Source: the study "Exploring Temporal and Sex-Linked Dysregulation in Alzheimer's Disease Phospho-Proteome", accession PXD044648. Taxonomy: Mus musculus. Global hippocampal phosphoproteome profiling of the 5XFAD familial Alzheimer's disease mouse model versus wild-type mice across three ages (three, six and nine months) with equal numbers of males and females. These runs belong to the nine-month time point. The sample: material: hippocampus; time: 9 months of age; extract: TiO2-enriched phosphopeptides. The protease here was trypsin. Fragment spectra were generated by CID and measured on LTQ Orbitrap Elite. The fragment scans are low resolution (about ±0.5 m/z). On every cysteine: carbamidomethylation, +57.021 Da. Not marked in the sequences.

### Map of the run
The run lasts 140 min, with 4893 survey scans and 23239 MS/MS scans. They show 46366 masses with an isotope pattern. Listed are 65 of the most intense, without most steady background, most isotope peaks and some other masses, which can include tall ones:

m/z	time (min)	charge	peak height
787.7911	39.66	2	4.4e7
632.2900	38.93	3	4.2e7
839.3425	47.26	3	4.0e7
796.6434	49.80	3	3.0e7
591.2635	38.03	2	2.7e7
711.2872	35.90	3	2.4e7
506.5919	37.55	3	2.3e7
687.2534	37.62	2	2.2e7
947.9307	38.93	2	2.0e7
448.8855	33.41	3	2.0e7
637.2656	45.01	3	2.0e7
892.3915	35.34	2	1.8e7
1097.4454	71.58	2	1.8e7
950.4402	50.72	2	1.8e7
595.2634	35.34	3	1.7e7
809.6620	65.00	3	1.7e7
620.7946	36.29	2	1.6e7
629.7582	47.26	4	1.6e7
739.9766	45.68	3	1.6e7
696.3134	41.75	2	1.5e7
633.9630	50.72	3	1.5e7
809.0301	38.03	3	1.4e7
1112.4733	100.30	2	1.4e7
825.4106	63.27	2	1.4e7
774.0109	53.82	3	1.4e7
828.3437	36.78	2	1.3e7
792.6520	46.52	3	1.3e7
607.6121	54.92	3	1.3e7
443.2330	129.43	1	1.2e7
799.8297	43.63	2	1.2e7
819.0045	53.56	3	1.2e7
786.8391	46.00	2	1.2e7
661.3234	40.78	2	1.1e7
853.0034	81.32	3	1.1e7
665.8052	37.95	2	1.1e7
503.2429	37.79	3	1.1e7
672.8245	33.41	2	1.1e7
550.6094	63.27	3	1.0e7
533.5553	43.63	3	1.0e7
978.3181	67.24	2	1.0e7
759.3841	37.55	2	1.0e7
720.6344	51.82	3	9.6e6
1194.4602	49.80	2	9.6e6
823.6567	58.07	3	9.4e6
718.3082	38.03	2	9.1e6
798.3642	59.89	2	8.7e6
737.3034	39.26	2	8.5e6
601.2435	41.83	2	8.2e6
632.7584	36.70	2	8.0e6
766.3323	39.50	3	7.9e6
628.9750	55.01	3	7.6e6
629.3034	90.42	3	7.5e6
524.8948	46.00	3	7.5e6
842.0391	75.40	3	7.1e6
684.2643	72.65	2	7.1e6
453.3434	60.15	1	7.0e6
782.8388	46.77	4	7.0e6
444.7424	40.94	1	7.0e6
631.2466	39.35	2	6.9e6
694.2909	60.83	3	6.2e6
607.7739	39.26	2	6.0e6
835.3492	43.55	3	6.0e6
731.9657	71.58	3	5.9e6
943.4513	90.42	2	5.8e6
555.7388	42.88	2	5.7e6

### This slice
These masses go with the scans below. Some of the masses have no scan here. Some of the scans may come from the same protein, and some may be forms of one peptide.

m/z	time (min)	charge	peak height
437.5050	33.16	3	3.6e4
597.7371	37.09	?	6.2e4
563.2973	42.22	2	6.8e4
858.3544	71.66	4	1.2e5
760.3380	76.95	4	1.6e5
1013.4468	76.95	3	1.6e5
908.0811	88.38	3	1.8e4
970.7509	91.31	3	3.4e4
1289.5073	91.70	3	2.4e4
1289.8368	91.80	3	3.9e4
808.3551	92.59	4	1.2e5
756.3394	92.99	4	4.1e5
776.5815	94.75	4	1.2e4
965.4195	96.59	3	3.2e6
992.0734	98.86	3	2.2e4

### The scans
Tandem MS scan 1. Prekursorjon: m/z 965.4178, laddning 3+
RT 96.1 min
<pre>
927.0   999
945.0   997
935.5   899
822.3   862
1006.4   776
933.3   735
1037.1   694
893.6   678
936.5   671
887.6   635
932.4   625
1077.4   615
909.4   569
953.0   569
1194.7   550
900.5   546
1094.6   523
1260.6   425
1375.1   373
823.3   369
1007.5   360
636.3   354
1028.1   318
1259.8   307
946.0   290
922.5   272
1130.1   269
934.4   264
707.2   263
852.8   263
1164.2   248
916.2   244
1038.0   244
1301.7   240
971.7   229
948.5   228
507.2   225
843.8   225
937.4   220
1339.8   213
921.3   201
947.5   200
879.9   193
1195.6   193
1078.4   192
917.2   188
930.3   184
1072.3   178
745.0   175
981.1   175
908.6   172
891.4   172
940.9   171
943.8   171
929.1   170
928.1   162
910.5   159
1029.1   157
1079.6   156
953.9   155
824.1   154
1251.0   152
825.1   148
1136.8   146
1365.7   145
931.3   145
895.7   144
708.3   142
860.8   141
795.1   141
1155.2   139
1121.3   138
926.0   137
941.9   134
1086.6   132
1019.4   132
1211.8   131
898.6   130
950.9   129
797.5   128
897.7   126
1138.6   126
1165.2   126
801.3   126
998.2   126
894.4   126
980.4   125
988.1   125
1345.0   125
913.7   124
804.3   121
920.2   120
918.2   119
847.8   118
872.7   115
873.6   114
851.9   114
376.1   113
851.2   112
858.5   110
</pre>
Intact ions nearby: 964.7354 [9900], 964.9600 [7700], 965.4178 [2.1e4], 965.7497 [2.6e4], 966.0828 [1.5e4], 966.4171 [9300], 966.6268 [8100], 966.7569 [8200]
Matched peaks: [(376.1, "y3 +TQK"), (507.2, "y4 +M"), (636.3, "y5 +E"), (707.2, "y6 +A"), (822.3, "y7 +D"), (935.5, "y8 +L"), (1006.4, "y9 +A"), (1077.4, "y10 +A"), (1164.2, "y22++"), (1339.8, "y25++ +PSS(ph)"), (893.6, "y25+++"), (852.8, "b16++"), (909.4, "b17++ +L"), (945.0, "b18++ +A"), (980.4, "b19++ +A"), (1037.1, "b20++ +L"), (1094.6, "b21++ +D"), (1130.1, "b22++ +A"), (1194.7, "b23++ +E"), (1259.8, "b24++ +M"), (900.5, "b17-H2O++"), (988.1, "b20-H3PO4++"), (804.3, "y7-H2O or b16-H3PO4++"), (932.4, "precursor-H3PO4+++"), (708.3, "y6 M+1"), (823.3, "y7 M+1"), (936.5, "y8 M+1"), (1007.5, "y9 M+1"), (1078.4, "y10 M+1")]
Sequences that fit:
  SEPSS(ph)PDHGSSAIEQDLAALDAEMTQK, tentative, 50%
  SEPSSPDHGSS(ph)AIEQDLAALDAEMTQK, speculative, 15%
  SEPS(ph)SPDHGSSAIEQDLAALDAEMTQK, speculative, 15%
  S(ph)EPSSPDHGSSAIEQDLAALDAEMTQK, speculative, 10%
Protein: 1-phosphatidylinositol 4,5-bisphosphate phosphodiesterase beta-1 (Plcb1, Q9Z1B3)

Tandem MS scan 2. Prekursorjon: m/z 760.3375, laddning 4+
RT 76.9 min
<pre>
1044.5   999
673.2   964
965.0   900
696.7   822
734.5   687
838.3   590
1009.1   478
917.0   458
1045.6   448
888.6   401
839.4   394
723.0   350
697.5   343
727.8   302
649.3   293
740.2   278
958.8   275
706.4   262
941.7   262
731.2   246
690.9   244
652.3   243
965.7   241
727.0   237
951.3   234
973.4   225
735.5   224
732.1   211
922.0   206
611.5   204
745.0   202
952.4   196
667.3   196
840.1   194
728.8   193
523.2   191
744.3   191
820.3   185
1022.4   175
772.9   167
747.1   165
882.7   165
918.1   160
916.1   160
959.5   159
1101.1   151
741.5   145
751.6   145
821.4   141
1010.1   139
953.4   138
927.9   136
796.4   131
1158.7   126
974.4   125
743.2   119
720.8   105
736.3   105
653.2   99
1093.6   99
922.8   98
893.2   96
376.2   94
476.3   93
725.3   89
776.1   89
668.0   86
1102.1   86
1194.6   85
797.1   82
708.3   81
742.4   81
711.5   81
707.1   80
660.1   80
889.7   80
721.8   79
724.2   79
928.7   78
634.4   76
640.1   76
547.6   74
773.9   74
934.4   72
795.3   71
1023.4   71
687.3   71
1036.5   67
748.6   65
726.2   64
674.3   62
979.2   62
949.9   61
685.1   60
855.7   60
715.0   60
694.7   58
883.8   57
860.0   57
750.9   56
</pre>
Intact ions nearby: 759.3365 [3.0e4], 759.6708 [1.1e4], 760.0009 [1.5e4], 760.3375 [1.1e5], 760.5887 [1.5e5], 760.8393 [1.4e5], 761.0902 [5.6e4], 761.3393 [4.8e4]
Matched peaks: [(376.2, "y3 +TQK"), (523.2, "y4 +M(ox)"), (652.3, "y5 +E"), (723.0, "y6 +A"), (838.3, "y7 +D"), (951.3, "y8 +L"), (1022.4, "y9 +A"), (1093.6, "y10 +A"), (795.3, "b15++"), (917.0, "b17++ +QD"), (973.4, "b18++ +L"), (1009.1, "b19++ +A"), (673.2, "b19+++"), (1044.5, "b20++ +A"), (696.7, "b20+++"), (1101.1, "b21++ +L"), (734.5, "b21+++"), (1158.7, "b22++ +D"), (888.6, "b25+++ +AEM(ox)"), (634.4, "y5-H2O"), (820.3, "y7-H2O"), (934.4, "y8-NH3"), (653.2, "y5 M+1"), (839.4, "y7 M+1"), (1023.4, "y9 M+1")]
Sequences that fit:
  KSEPSS(ph)PDHGSSAIEQDLAALDAEM(ox)TQK, tentative, 60%
  KSEPS(ph)SPDHGSSAIEQDLAALDAEM(ox)TQK, speculative, 15%
  KS(ph)EPSSPDHGSSAIEQDLAALDAEM(ox)TQK, speculative, 15%
Protein: 1-phosphatidylinositol 4,5-bisphosphate phosphodiesterase beta-1 (Plcb1, Q9Z1B3)

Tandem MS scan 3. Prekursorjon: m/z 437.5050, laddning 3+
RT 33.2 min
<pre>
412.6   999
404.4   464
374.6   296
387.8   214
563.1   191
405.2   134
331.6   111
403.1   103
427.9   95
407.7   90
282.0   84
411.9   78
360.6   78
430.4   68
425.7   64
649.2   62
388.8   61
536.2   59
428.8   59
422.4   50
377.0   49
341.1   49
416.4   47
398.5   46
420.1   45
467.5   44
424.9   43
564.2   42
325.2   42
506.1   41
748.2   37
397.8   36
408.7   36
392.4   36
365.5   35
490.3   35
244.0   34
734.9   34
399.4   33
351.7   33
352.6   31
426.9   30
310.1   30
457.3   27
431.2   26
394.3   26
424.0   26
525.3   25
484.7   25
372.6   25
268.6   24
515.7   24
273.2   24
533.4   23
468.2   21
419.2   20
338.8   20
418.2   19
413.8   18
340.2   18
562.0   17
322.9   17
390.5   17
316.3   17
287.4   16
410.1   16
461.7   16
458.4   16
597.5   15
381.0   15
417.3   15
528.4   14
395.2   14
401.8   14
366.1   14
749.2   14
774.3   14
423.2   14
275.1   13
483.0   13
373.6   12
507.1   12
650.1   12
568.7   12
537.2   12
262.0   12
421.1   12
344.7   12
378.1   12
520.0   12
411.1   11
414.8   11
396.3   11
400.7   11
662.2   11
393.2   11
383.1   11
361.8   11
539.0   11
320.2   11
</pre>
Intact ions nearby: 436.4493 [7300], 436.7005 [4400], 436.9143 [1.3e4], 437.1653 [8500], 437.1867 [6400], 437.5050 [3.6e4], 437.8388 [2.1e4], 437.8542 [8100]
Matched peaks: [(377.0, "y3 +DSR"), (506.1, "y4 +E"), (563.1, "y5 +G"), (282.0, "y5++"), (331.6, "y6++ +V"), (649.2, "b6"), (748.2, "b7 +V"), (374.6, "b7++"), (403.1, "b8++ +G"), (404.4, "precursor-H3PO4+++"), (378.1, "y3 M+1"), (507.1, "y4 M+1"), (564.2, "y5 M+1"), (749.2, "b7 M+1")]
Sequences that fit:
  S(ph)HSAGEVGEDSR, tentative, 60%
  SHS(ph)AGEVGEDSR, tentative, 40%
Protein: E3 ubiquitin-protein ligase HECW2 (Hecw2, Q6I6G8)

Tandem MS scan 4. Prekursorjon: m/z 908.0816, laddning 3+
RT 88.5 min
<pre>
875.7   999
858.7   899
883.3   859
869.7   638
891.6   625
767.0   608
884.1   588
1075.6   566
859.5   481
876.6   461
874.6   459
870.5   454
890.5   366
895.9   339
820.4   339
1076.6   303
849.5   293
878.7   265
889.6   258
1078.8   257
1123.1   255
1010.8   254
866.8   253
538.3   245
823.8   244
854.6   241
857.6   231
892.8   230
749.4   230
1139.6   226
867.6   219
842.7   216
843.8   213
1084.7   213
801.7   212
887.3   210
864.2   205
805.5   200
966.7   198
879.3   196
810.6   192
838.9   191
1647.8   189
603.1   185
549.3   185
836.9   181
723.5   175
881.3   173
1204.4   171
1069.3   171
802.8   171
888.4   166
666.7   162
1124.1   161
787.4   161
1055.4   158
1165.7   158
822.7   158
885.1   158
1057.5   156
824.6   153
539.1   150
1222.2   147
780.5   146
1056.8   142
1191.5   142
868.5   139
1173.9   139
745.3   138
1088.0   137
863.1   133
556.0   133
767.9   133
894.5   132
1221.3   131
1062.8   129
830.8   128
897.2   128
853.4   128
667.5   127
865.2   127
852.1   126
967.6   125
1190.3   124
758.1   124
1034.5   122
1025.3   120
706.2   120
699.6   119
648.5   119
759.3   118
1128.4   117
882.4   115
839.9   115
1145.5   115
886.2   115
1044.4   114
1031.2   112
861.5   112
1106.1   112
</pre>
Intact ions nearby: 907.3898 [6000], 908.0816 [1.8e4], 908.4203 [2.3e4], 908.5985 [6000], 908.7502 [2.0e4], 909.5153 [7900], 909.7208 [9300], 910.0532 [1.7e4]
Matched peaks: [(549.3, "y5"), (648.5, "y6 +V"), (749.4, "y7 +T"), (820.4, "y8 +A"), (891.6, "y9 +A"), (1075.6, "y11 +PS"), (603.1, "y12++ +E"), (723.5, "y14++ +IQ"), (767.0, "y15++ +S"), (1010.8, "y20++"), (1647.8, "b14"), (1057.5, "y11-H2O"), (805.5, "b7-H3PO4"), (538.3, "b4-H2O or y11++"), (823.8, "y16++ or b15-H3PO4++"), (1190.3, "b23-H3PO4++ or b10"), (875.7, "precursor-H3PO4+++"), (1076.6, "y11 M+1")]
Sequences that fit:
  S(ph)QMEFSISSLSIQEPSAATVTSDAR, tentative, 60%
  SQMEFS(ph)ISSLSIQEPSAATVTSDAR, speculative, 30%
  SQMEFSIS(ph)SLSIQEPSAATVTSDAR, speculative, 5%
Protein: Uncharacterized protein C1orf198 homolog (Q8C3W1)

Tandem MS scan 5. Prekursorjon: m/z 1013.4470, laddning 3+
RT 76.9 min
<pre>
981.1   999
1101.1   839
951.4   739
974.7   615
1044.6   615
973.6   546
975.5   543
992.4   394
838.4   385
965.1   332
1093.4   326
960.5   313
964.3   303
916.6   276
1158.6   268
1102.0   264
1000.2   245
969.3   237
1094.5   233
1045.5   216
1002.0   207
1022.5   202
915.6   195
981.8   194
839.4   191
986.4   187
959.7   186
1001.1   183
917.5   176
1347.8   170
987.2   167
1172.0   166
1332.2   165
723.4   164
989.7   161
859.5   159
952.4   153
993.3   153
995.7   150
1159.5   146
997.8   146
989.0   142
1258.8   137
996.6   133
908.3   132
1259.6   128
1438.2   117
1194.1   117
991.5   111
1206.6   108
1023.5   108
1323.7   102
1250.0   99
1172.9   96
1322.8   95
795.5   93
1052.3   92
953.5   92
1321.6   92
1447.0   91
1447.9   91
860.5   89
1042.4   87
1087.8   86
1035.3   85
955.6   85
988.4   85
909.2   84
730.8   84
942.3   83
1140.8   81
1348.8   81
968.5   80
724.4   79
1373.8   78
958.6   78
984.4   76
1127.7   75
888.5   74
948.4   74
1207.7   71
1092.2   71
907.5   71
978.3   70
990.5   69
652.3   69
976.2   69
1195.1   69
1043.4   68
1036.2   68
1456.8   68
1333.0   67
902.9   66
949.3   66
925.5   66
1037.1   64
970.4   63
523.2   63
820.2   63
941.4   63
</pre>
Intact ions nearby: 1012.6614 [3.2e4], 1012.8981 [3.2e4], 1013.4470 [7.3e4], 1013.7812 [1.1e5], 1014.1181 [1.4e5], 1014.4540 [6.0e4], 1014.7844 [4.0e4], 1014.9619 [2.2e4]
Matched peaks: [(523.2, "y4"), (652.3, "y5 +E"), (723.4, "y6 +A"), (838.4, "y7 +D"), (951.4, "y8 +L"), (1022.5, "y9 +A"), (1093.4, "y10 +A"), (1206.6, "y11 +L"), (1321.6, "y12 +D"), (925.5, "y17++"), (969.3, "y18++ +S"), (997.8, "y19++ +G"), (1172.0, "y22++ +PDH"), (1347.8, "y25++ +PSS(ph)"), (908.3, "b8"), (730.8, "b14++"), (795.5, "b15++ +E"), (859.5, "b16++ +Q"), (973.6, "b18++ +DL"), (1044.6, "b20++ +AA"), (1101.1, "b21++ +L"), (1158.6, "b22++ +D"), (1194.1, "b23++ +A"), (1258.8, "b24++ +E"), (1332.2, "b25++ +M(ox)"), (995.7, "b20-H3PO4++"), (981.1, "precursor-H3PO4+++"), (724.4, "y6 M+1"), (839.4, "y7 M+1"), (909.2, "b8 M+1"), (952.4, "y8 M+1"), (1023.5, "y9 M+1"), (1094.5, "y10 M+1"), (1207.7, "y11 M+1")]
Sequences that fit:
  KSEPSS(ph)PDHGSSAIEQDLAALDAEM(ox)TQK, tentative, 60%
  KSEPS(ph)SPDHGSSAIEQDLAALDAEM(ox)TQK, speculative, 20%
  KS(ph)EPSSPDHGSSAIEQDLAALDAEM(ox)TQK, speculative, 15%
Protein: 1-phosphatidylinositol 4,5-bisphosphate phosphodiesterase beta-1 (Plcb1, Q9Z1B3)

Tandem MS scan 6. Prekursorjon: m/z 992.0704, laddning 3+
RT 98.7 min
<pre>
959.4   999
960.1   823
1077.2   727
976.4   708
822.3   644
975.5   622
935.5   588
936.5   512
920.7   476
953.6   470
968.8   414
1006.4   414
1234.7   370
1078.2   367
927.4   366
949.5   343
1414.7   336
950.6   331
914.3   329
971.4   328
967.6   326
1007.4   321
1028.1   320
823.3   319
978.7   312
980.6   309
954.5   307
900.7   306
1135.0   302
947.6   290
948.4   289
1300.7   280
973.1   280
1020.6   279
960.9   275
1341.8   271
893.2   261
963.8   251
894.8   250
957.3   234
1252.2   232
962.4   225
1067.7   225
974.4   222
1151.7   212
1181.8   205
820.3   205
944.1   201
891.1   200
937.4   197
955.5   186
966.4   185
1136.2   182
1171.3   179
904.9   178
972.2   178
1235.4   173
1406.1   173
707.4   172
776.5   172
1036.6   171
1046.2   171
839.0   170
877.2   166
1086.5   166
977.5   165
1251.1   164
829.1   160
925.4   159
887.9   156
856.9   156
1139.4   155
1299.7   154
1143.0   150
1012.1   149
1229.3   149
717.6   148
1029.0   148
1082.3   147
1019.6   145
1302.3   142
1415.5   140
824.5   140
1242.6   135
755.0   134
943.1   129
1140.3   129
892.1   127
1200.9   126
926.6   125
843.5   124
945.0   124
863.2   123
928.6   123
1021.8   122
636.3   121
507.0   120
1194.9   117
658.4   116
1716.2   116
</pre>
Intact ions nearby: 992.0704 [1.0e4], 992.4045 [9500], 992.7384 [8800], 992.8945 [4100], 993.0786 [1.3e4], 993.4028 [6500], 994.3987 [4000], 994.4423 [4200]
Matched peaks: [(636.3, "y5"), (707.4, "y6 +A"), (822.3, "y7 +D"), (935.5, "y8 +L"), (1006.4, "y9 +A"), (717.6, "y13++"), (974.4, "b9"), (893.2, "b16++"), (949.5, "b17++ +L"), (1234.7, "b23++"), (1414.7, "b26++ +MTQ"), (980.6, "y19-H3PO4++"), (971.4, "b19-H3PO4++"), (1028.1, "b20-H3PO4++"), (1251.1, "b24-H3PO4++"), (1020.6, "b19++ or y19-H2O++"), (1077.2, "b20++ or y10"), (959.4, "precursor-H3PO4+++"), (823.3, "y7 M+1"), (1007.4, "y9 M+1")]
Sequences that fit:
  SEPSS(ph)PDHGSS(ph)AIEQDLAALDAEMTQK, speculative, 25%
  SEPSS(ph)PDHGS(ph)SAIEQDLAALDAEMTQK, speculative, 15%
  SEPS(ph)S(ph)PDHGSSAIEQDLAALDAEMTQK, speculative, 15%
  SEPS(ph)SPDHGSS(ph)AIEQDLAALDAEMTQK, speculative, 10%
  other, speculative, 35%
Protein: 1-phosphatidylinositol 4,5-bisphosphate phosphodiesterase beta-1 (Plcb1, Q9Z1B3), if the peptide is right

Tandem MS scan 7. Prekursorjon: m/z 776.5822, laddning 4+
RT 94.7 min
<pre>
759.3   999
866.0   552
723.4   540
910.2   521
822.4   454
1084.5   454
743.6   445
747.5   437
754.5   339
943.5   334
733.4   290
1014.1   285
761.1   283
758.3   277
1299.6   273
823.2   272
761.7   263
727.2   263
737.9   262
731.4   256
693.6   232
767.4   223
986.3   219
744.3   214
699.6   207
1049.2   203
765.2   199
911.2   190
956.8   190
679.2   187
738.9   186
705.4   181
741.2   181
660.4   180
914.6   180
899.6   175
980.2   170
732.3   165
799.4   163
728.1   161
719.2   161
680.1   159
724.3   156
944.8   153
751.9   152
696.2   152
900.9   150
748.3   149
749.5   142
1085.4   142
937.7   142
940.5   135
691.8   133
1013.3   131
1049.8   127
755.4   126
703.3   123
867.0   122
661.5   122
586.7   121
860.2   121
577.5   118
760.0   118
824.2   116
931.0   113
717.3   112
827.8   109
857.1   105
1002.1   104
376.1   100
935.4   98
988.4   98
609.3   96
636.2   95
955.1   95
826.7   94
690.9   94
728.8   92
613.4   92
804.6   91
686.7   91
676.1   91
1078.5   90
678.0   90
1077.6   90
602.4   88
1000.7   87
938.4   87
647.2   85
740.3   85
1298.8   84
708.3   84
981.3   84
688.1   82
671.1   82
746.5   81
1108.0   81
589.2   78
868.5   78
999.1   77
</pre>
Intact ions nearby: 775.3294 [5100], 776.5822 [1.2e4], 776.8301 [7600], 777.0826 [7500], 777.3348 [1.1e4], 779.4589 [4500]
Matched peaks: [(376.1, "y3 +TQK"), (636.2, "y5 +EM"), (822.4, "y7 +DA"), (935.4, "y8 +L"), (1077.6, "y10 +AA"), (609.3, "b5"), (899.6, "b16++"), (956.8, "b17++ +D"), (1084.5, "b20++ +LAA"), (723.4, "b20+++"), (1298.8, "b24++"), (866.0, "b24+++"), (943.5, "b26+++ +MT"), (759.3, "b6-NH3"), (988.4, "b8 or y9-H2O"), (1049.2, "b19++ or y20-H2O++"), (823.2, "y7 M+1")]
Sequences that fit:
  KS(ph)EPSS(ph)PDHGSSAIEQDLAALDAEMTQK as its M+1 isotope, speculative, 20%
  KSEPSS(ph)PDHGS(ph)SAIEQDLAALDAEMTQK as its M+1 isotope, speculative, 15%
  KSEPS(ph)S(ph)PDHGSSAIEQDLAALDAEMTQK as its M+1 isotope, speculative, 15%
  KSEPSS(ph)PDHGSS(ph)AIEQDLAALDAEMTQK as its M+1 isotope, speculative, 15%
  other, speculative, 35%
Protein: 1-phosphatidylinositol 4,5-bisphosphate phosphodiesterase beta-1 (Plcb1, Q9Z1B3), if the peptide is right

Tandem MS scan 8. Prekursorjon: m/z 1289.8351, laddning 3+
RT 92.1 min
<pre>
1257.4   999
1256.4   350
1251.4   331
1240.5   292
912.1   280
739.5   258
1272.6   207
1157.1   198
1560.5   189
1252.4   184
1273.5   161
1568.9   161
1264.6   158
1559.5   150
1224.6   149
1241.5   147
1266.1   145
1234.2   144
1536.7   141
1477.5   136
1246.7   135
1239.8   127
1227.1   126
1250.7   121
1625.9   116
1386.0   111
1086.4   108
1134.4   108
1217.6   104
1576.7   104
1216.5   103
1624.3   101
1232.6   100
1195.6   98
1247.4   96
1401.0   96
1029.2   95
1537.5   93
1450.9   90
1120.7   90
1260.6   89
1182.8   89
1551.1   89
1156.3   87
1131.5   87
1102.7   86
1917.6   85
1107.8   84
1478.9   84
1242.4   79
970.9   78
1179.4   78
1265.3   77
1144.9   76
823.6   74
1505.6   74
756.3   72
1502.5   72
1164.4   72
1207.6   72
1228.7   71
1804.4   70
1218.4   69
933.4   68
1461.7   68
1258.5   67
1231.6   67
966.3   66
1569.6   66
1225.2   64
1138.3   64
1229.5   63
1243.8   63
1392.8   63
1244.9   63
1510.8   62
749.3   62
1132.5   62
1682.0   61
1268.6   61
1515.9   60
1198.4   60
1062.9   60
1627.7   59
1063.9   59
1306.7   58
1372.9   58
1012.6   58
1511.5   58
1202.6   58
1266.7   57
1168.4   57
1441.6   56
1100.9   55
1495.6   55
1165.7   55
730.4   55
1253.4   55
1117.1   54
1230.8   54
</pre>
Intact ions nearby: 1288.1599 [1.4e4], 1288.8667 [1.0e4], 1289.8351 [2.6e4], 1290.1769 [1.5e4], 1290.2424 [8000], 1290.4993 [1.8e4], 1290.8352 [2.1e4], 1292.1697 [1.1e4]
Matched peaks: [(1164.4, "y10"), (1251.4, "y11 +S"), (1477.5, "y13 +PE"), (912.1, "y16++ +PTF"), (1157.1, "y20++"), (1240.5, "y21++ +S(ph)"), (1560.5, "y26++"), (1625.9, "y27++ +M"), (749.3, "b6"), (966.3, "b8 +GC"), (1576.7, "y27-H3PO4++"), (1450.9, "b25-H3PO4++"), (739.5, "y19+++ or y13++"), (1195.6, "b20-H3PO4++ or b19++"), (1551.1, "b27-H3PO4++ or y26-H2O++"), (1257.4, "precursor-H3PO4+++"), (1252.4, "y11 M+1")]
Sequences that fit:
  IFDEIMGCFCDS(ph)PPQ(deam)S(ph)PTFPESGHTSLYDEDK, tentative, 55%
  IFDEIMGCFCDS(ph)PPQS(ph)PTFPESGHTSLYDEDK as its M+1 isotope, speculative, 35%
Protein: Acetyl-CoA carboxylase 1 (Acaca, Q5SWU9)

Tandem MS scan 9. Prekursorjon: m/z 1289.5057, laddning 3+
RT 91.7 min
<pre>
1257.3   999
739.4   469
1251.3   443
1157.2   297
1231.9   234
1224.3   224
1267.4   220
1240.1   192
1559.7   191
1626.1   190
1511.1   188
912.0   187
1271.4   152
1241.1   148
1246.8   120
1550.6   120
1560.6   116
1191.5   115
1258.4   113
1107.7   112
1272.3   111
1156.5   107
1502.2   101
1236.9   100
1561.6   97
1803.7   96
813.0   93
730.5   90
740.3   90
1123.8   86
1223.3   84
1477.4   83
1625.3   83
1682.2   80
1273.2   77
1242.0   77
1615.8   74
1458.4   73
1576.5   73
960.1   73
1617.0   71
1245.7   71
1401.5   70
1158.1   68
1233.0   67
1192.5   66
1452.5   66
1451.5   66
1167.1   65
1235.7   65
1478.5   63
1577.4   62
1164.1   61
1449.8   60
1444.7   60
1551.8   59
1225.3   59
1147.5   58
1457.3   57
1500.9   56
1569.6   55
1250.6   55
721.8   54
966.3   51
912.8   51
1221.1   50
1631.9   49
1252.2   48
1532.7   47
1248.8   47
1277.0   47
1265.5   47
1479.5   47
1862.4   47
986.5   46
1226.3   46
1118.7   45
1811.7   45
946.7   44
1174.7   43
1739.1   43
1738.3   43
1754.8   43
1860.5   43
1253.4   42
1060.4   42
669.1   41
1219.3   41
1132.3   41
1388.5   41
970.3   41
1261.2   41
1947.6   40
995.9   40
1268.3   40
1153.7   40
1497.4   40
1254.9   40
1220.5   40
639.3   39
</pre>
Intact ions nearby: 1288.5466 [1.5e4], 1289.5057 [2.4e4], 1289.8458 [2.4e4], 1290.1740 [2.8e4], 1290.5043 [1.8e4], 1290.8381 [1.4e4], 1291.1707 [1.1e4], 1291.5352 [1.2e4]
Matched peaks: [(669.1, "y5"), (970.3, "y8 +TSL"), (1251.3, "y11 +SGH"), (1477.4, "y13 +PE"), (813.0, "y14++ +F"), (912.0, "y16++ +PT"), (1156.5, "y20++"), (1240.1, "y21++ +S(ph)"), (1559.7, "y26++"), (1625.3, "y27++ +M"), (966.3, "b8"), (1388.5, "b11 +FCD"), (1811.7, "b31-H3PO4++"), (739.4, "y13++ or y19+++"), (1550.6, "b27-H3PO4++ or y26-H2O++"), (1257.3, "precursor-H3PO4+++"), (1252.2, "y11 M+1"), (1478.5, "y13 M+1")]
Sequences that fit:
  IFDEIMGCFCDS(ph)PPQS(ph)PTFPESGHTSLYDEDK, firm, 98%
Protein: Acetyl-CoA carboxylase 1 (Acaca, Q5SWU9)

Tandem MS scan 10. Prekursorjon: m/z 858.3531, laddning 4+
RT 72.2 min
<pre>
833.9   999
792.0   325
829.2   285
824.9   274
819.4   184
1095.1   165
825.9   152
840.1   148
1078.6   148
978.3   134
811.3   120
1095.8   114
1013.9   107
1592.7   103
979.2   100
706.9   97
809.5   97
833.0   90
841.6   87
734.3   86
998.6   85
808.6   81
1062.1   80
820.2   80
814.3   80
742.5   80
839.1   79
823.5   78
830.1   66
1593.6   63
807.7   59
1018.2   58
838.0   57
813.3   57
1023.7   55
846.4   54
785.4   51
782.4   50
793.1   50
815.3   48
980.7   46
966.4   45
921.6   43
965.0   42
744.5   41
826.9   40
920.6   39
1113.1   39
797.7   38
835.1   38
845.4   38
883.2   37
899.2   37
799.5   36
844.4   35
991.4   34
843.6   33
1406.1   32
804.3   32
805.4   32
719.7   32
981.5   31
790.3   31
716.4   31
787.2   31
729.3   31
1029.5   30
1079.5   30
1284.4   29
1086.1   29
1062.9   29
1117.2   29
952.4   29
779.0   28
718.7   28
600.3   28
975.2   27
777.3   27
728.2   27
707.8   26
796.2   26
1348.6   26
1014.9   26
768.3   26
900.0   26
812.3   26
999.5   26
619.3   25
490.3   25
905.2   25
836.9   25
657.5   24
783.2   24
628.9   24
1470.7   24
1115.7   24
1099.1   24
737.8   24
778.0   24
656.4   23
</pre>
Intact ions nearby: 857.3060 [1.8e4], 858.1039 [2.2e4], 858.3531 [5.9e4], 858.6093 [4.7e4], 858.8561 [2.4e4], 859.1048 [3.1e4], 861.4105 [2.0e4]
Matched peaks: no assignments
Sequences that fit: no confident match

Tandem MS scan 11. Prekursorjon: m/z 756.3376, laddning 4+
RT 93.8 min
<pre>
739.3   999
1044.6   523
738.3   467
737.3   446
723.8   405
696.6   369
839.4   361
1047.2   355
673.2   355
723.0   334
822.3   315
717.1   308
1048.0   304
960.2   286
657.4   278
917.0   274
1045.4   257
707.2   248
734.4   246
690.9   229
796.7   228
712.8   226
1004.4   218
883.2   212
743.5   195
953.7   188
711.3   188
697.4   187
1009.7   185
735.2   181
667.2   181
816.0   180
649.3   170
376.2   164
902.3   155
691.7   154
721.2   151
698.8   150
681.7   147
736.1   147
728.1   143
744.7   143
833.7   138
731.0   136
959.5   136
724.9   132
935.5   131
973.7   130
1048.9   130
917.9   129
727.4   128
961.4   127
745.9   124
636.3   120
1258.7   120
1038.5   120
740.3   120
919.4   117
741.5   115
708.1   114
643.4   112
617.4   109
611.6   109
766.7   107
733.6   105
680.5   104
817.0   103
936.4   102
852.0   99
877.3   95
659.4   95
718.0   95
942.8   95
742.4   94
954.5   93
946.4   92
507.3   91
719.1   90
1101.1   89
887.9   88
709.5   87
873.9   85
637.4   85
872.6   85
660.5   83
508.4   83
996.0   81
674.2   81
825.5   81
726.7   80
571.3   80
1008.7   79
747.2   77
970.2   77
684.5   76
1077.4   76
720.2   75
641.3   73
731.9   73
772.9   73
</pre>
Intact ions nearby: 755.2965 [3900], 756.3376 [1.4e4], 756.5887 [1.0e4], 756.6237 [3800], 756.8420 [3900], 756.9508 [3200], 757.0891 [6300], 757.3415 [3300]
Matched peaks: [(376.2, "y3 +TQK"), (507.3, "y4 +M"), (636.3, "y5 +E"), (707.2, "y6 +A"), (822.3, "y7 +D"), (935.5, "y8 +L"), (1077.4, "y10 +AA"), (873.9, "y16++"), (731.0, "b14++"), (973.7, "b18++"), (1008.7, "b19++ +A"), (673.2, "b19+++"), (1044.6, "b20++ +A"), (1101.1, "b21++ +L"), (1258.7, "b24++ +DAE"), (839.4, "b24+++"), (1004.4, "b10-H3PO4"), (696.6, "b20+++ or b6"), (917.0, "b17++ or b26+++"), (708.1, "y6 M+1")]
Sequences that fit:
  KSEPSS(ph)PDHGSSAIEQDLAALDAEMTQK, tentative, 50%
  KSEPS(ph)SPDHGSSAIEQDLAALDAEMTQK, speculative, 15%
  KS(ph)EPSSPDHGSSAIEQDLAALDAEMTQK, speculative, 15%
  KSEPSSPDHGSS(ph)AIEQDLAALDAEMTQK, speculative, 10%
Protein: 1-phosphatidylinositol 4,5-bisphosphate phosphodiesterase beta-1 (Plcb1, Q9Z1B3)

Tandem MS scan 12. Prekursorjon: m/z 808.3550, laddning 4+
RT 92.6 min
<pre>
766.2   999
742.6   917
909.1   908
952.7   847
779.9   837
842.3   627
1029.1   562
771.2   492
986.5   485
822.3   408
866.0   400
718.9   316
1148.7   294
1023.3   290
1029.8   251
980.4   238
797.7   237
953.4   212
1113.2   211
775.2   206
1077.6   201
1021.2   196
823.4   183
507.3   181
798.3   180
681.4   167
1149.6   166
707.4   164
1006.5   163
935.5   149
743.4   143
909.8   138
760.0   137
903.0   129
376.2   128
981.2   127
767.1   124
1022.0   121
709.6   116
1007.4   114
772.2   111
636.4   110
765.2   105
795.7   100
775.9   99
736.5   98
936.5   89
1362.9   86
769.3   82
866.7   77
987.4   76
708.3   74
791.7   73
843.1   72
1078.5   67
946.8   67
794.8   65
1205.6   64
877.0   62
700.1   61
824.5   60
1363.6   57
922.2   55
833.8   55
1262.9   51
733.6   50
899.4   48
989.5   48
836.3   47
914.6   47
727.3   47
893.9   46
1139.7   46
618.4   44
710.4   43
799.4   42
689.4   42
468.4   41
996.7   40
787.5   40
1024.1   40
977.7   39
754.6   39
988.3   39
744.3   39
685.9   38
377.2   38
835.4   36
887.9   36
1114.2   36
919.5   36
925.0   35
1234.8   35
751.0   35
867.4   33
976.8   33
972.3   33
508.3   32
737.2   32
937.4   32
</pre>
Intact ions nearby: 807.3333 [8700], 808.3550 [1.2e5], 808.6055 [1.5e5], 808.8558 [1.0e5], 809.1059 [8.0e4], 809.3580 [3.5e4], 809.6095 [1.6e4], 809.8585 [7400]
Matched peaks: [(376.2, "y3 +TQK"), (507.3, "y4 +M"), (636.4, "y5 +E"), (707.4, "y6 +A"), (822.3, "y7 +D"), (935.5, "y8 +L"), (1006.5, "y9 +A"), (899.4, "b16++"), (1021.2, "b18++ +QD"), (718.9, "b19+++ +L"), (1113.2, "b20++ +A"), (1148.7, "b21++ +A"), (766.2, "b21+++"), (842.3, "b23+++ +LD"), (866.0, "b24+++ +A"), (1362.9, "b25++ +E"), (952.7, "b26+++ +M"), (689.4, "y6-H2O"), (989.5, "y9-NH3"), (769.3, "b14-H2O++"), (914.6, "b17-H3PO4++"), (972.3, "b18-H3PO4++"), (742.6, "b20+++ or b13++"), (1077.6, "y10 or b19++"), (377.2, "y3 M+1"), (508.3, "y4 M+1"), (708.3, "y6 M+1"), (936.5, "y8 M+1"), (1007.4, "y9 M+1")]
Sequences that fit:
  KKSEPSS(ph)PDHGSS(ph)AIEQDLAALDAEMTQK, speculative, 20%
  KKSEPSS(ph)PDHGS(ph)SAIEQDLAALDAEMTQK, speculative, 15%
  KKSEPSSPDHGS(ph)S(ph)AIEQDLAALDAEMTQK, speculative, 10%
  KKS(ph)EPSSPDHGSS(ph)AIEQDLAALDAEMTQK, speculative, 10%
  other, tentative, 45%
Protein: 1-phosphatidylinositol 4,5-bisphosphate phosphodiesterase beta-1 (Plcb1, Q9Z1B3), if the peptide is right

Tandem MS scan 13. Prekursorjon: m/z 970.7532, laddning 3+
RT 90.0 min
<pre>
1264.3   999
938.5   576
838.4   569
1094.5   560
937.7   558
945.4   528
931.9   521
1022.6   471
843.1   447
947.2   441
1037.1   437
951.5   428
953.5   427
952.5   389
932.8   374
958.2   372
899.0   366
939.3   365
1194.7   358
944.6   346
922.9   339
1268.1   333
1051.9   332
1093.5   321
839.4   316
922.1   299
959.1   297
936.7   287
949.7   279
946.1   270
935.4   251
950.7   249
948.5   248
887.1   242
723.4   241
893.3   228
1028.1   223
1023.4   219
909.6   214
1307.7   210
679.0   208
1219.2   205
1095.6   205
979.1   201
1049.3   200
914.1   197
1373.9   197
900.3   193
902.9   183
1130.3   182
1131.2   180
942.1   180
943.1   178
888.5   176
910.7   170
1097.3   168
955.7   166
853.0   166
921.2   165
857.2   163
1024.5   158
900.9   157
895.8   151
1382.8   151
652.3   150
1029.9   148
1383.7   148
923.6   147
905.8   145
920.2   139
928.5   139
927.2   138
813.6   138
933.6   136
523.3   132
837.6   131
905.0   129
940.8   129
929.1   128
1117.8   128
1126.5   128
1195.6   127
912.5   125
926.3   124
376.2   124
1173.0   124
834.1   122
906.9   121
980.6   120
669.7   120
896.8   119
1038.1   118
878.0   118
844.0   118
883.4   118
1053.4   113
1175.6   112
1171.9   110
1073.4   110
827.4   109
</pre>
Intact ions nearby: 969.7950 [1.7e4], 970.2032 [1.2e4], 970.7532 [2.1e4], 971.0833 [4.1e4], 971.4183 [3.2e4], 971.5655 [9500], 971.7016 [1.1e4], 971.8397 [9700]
Matched peaks: [(376.2, "y3 +TQK"), (523.3, "y4 +M(ox)"), (652.3, "y5 +E"), (723.4, "y6 +A"), (838.4, "y7 +D"), (951.5, "y8 +L"), (1022.6, "y9 +A"), (1093.5, "y10 +A"), (899.0, "y25+++"), (853.0, "b16++"), (909.6, "b17++ +L"), (980.6, "b19++ +AA"), (1037.1, "b20++ +L"), (1094.5, "b21++ +D"), (1194.7, "b23++ +AE"), (1268.1, "b24++ +M(ox)"), (1382.8, "b26++ +TQ"), (837.6, "y23+++ or y15-H2O++"), (1130.3, "b22++ or b11-H2O"), (938.5, "precursor-H3PO4+++"), (839.4, "y7 M+1"), (1023.4, "y9 M+1")]
Sequences that fit:
  SEPSS(ph)PDHGSSAIEQDLAALDAEM(ox)TQK, tentative, 50%
  S(ph)EPSSPDHGSSAIEQDLAALDAEM(ox)TQK, speculative, 20%
  SEPS(ph)SPDHGSSAIEQDLAALDAEM(ox)TQK, speculative, 15%
  other, speculative, 15%
Protein: 1-phosphatidylinositol 4,5-bisphosphate phosphodiesterase beta-1 (Plcb1, Q9Z1B3)

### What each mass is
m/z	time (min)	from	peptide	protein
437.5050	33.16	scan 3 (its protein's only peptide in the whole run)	S(ph)HSAGEVGEDSR (site uncertain)	Hecw2 (rests on one peptide)
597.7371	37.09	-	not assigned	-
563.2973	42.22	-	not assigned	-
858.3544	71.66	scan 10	not assigned	-
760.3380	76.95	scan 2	KSEPSS(ph)PDHGSSAIEQDLAALDAEM(ox)TQK (site uncertain)	Plcb1
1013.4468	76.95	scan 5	KSEPSS(ph)PDHGSSAIEQDLAALDAEM(ox)TQK (site uncertain)	Plcb1
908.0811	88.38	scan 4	S(ph)QMEFSISSLSIQEPSAATVTSDAR (site uncertain)	Uncharacterized protein C1orf198 homolog (Q8C3W1)
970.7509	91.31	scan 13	SEPSS(ph)PDHGSSAIEQDLAALDAEM(ox)TQK (site uncertain)	Plcb1
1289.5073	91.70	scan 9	IFDEIMGCFCDS(ph)PPQS(ph)PTFPESGHTSLYDEDK	Acaca
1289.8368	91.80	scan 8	IFDEIMGCFCDS(ph)PPQ(deam)S(ph)PTFPESGHTSLYDEDK (uncertain)	Acaca
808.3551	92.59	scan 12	KKSEPSS(ph)PDHGSS(ph)AIEQDLAALDAEMTQK (only a guess)	Plcb1, if the peptide is right
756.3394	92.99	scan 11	KSEPSS(ph)PDHGSSAIEQDLAALDAEMTQK (site uncertain)	Plcb1
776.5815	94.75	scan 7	KS(ph)EPSS(ph)PDHGSSAIEQDLAALDAEMTQK as its M+1 isotope (only a guess)	Plcb1, if the peptide is right
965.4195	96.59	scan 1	SEPSS(ph)PDHGSSAIEQDLAALDAEMTQK (site uncertain)	Plcb1
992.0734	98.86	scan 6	SEPSS(ph)PDHGSS(ph)AIEQDLAALDAEMTQK (only a guess)	Plcb1, if the peptide is right

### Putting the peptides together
- Scans 1, 2, 5, 11 and 13: 2 peptides of 1-phosphatidylinositol 4,5-bisphosphate phosphodiesterase beta-1 (Plcb1, Q9Z1B3). These scans cover residues 977-1004 of its 1216 residues. Scans 6, 7 and 12 may belong here too.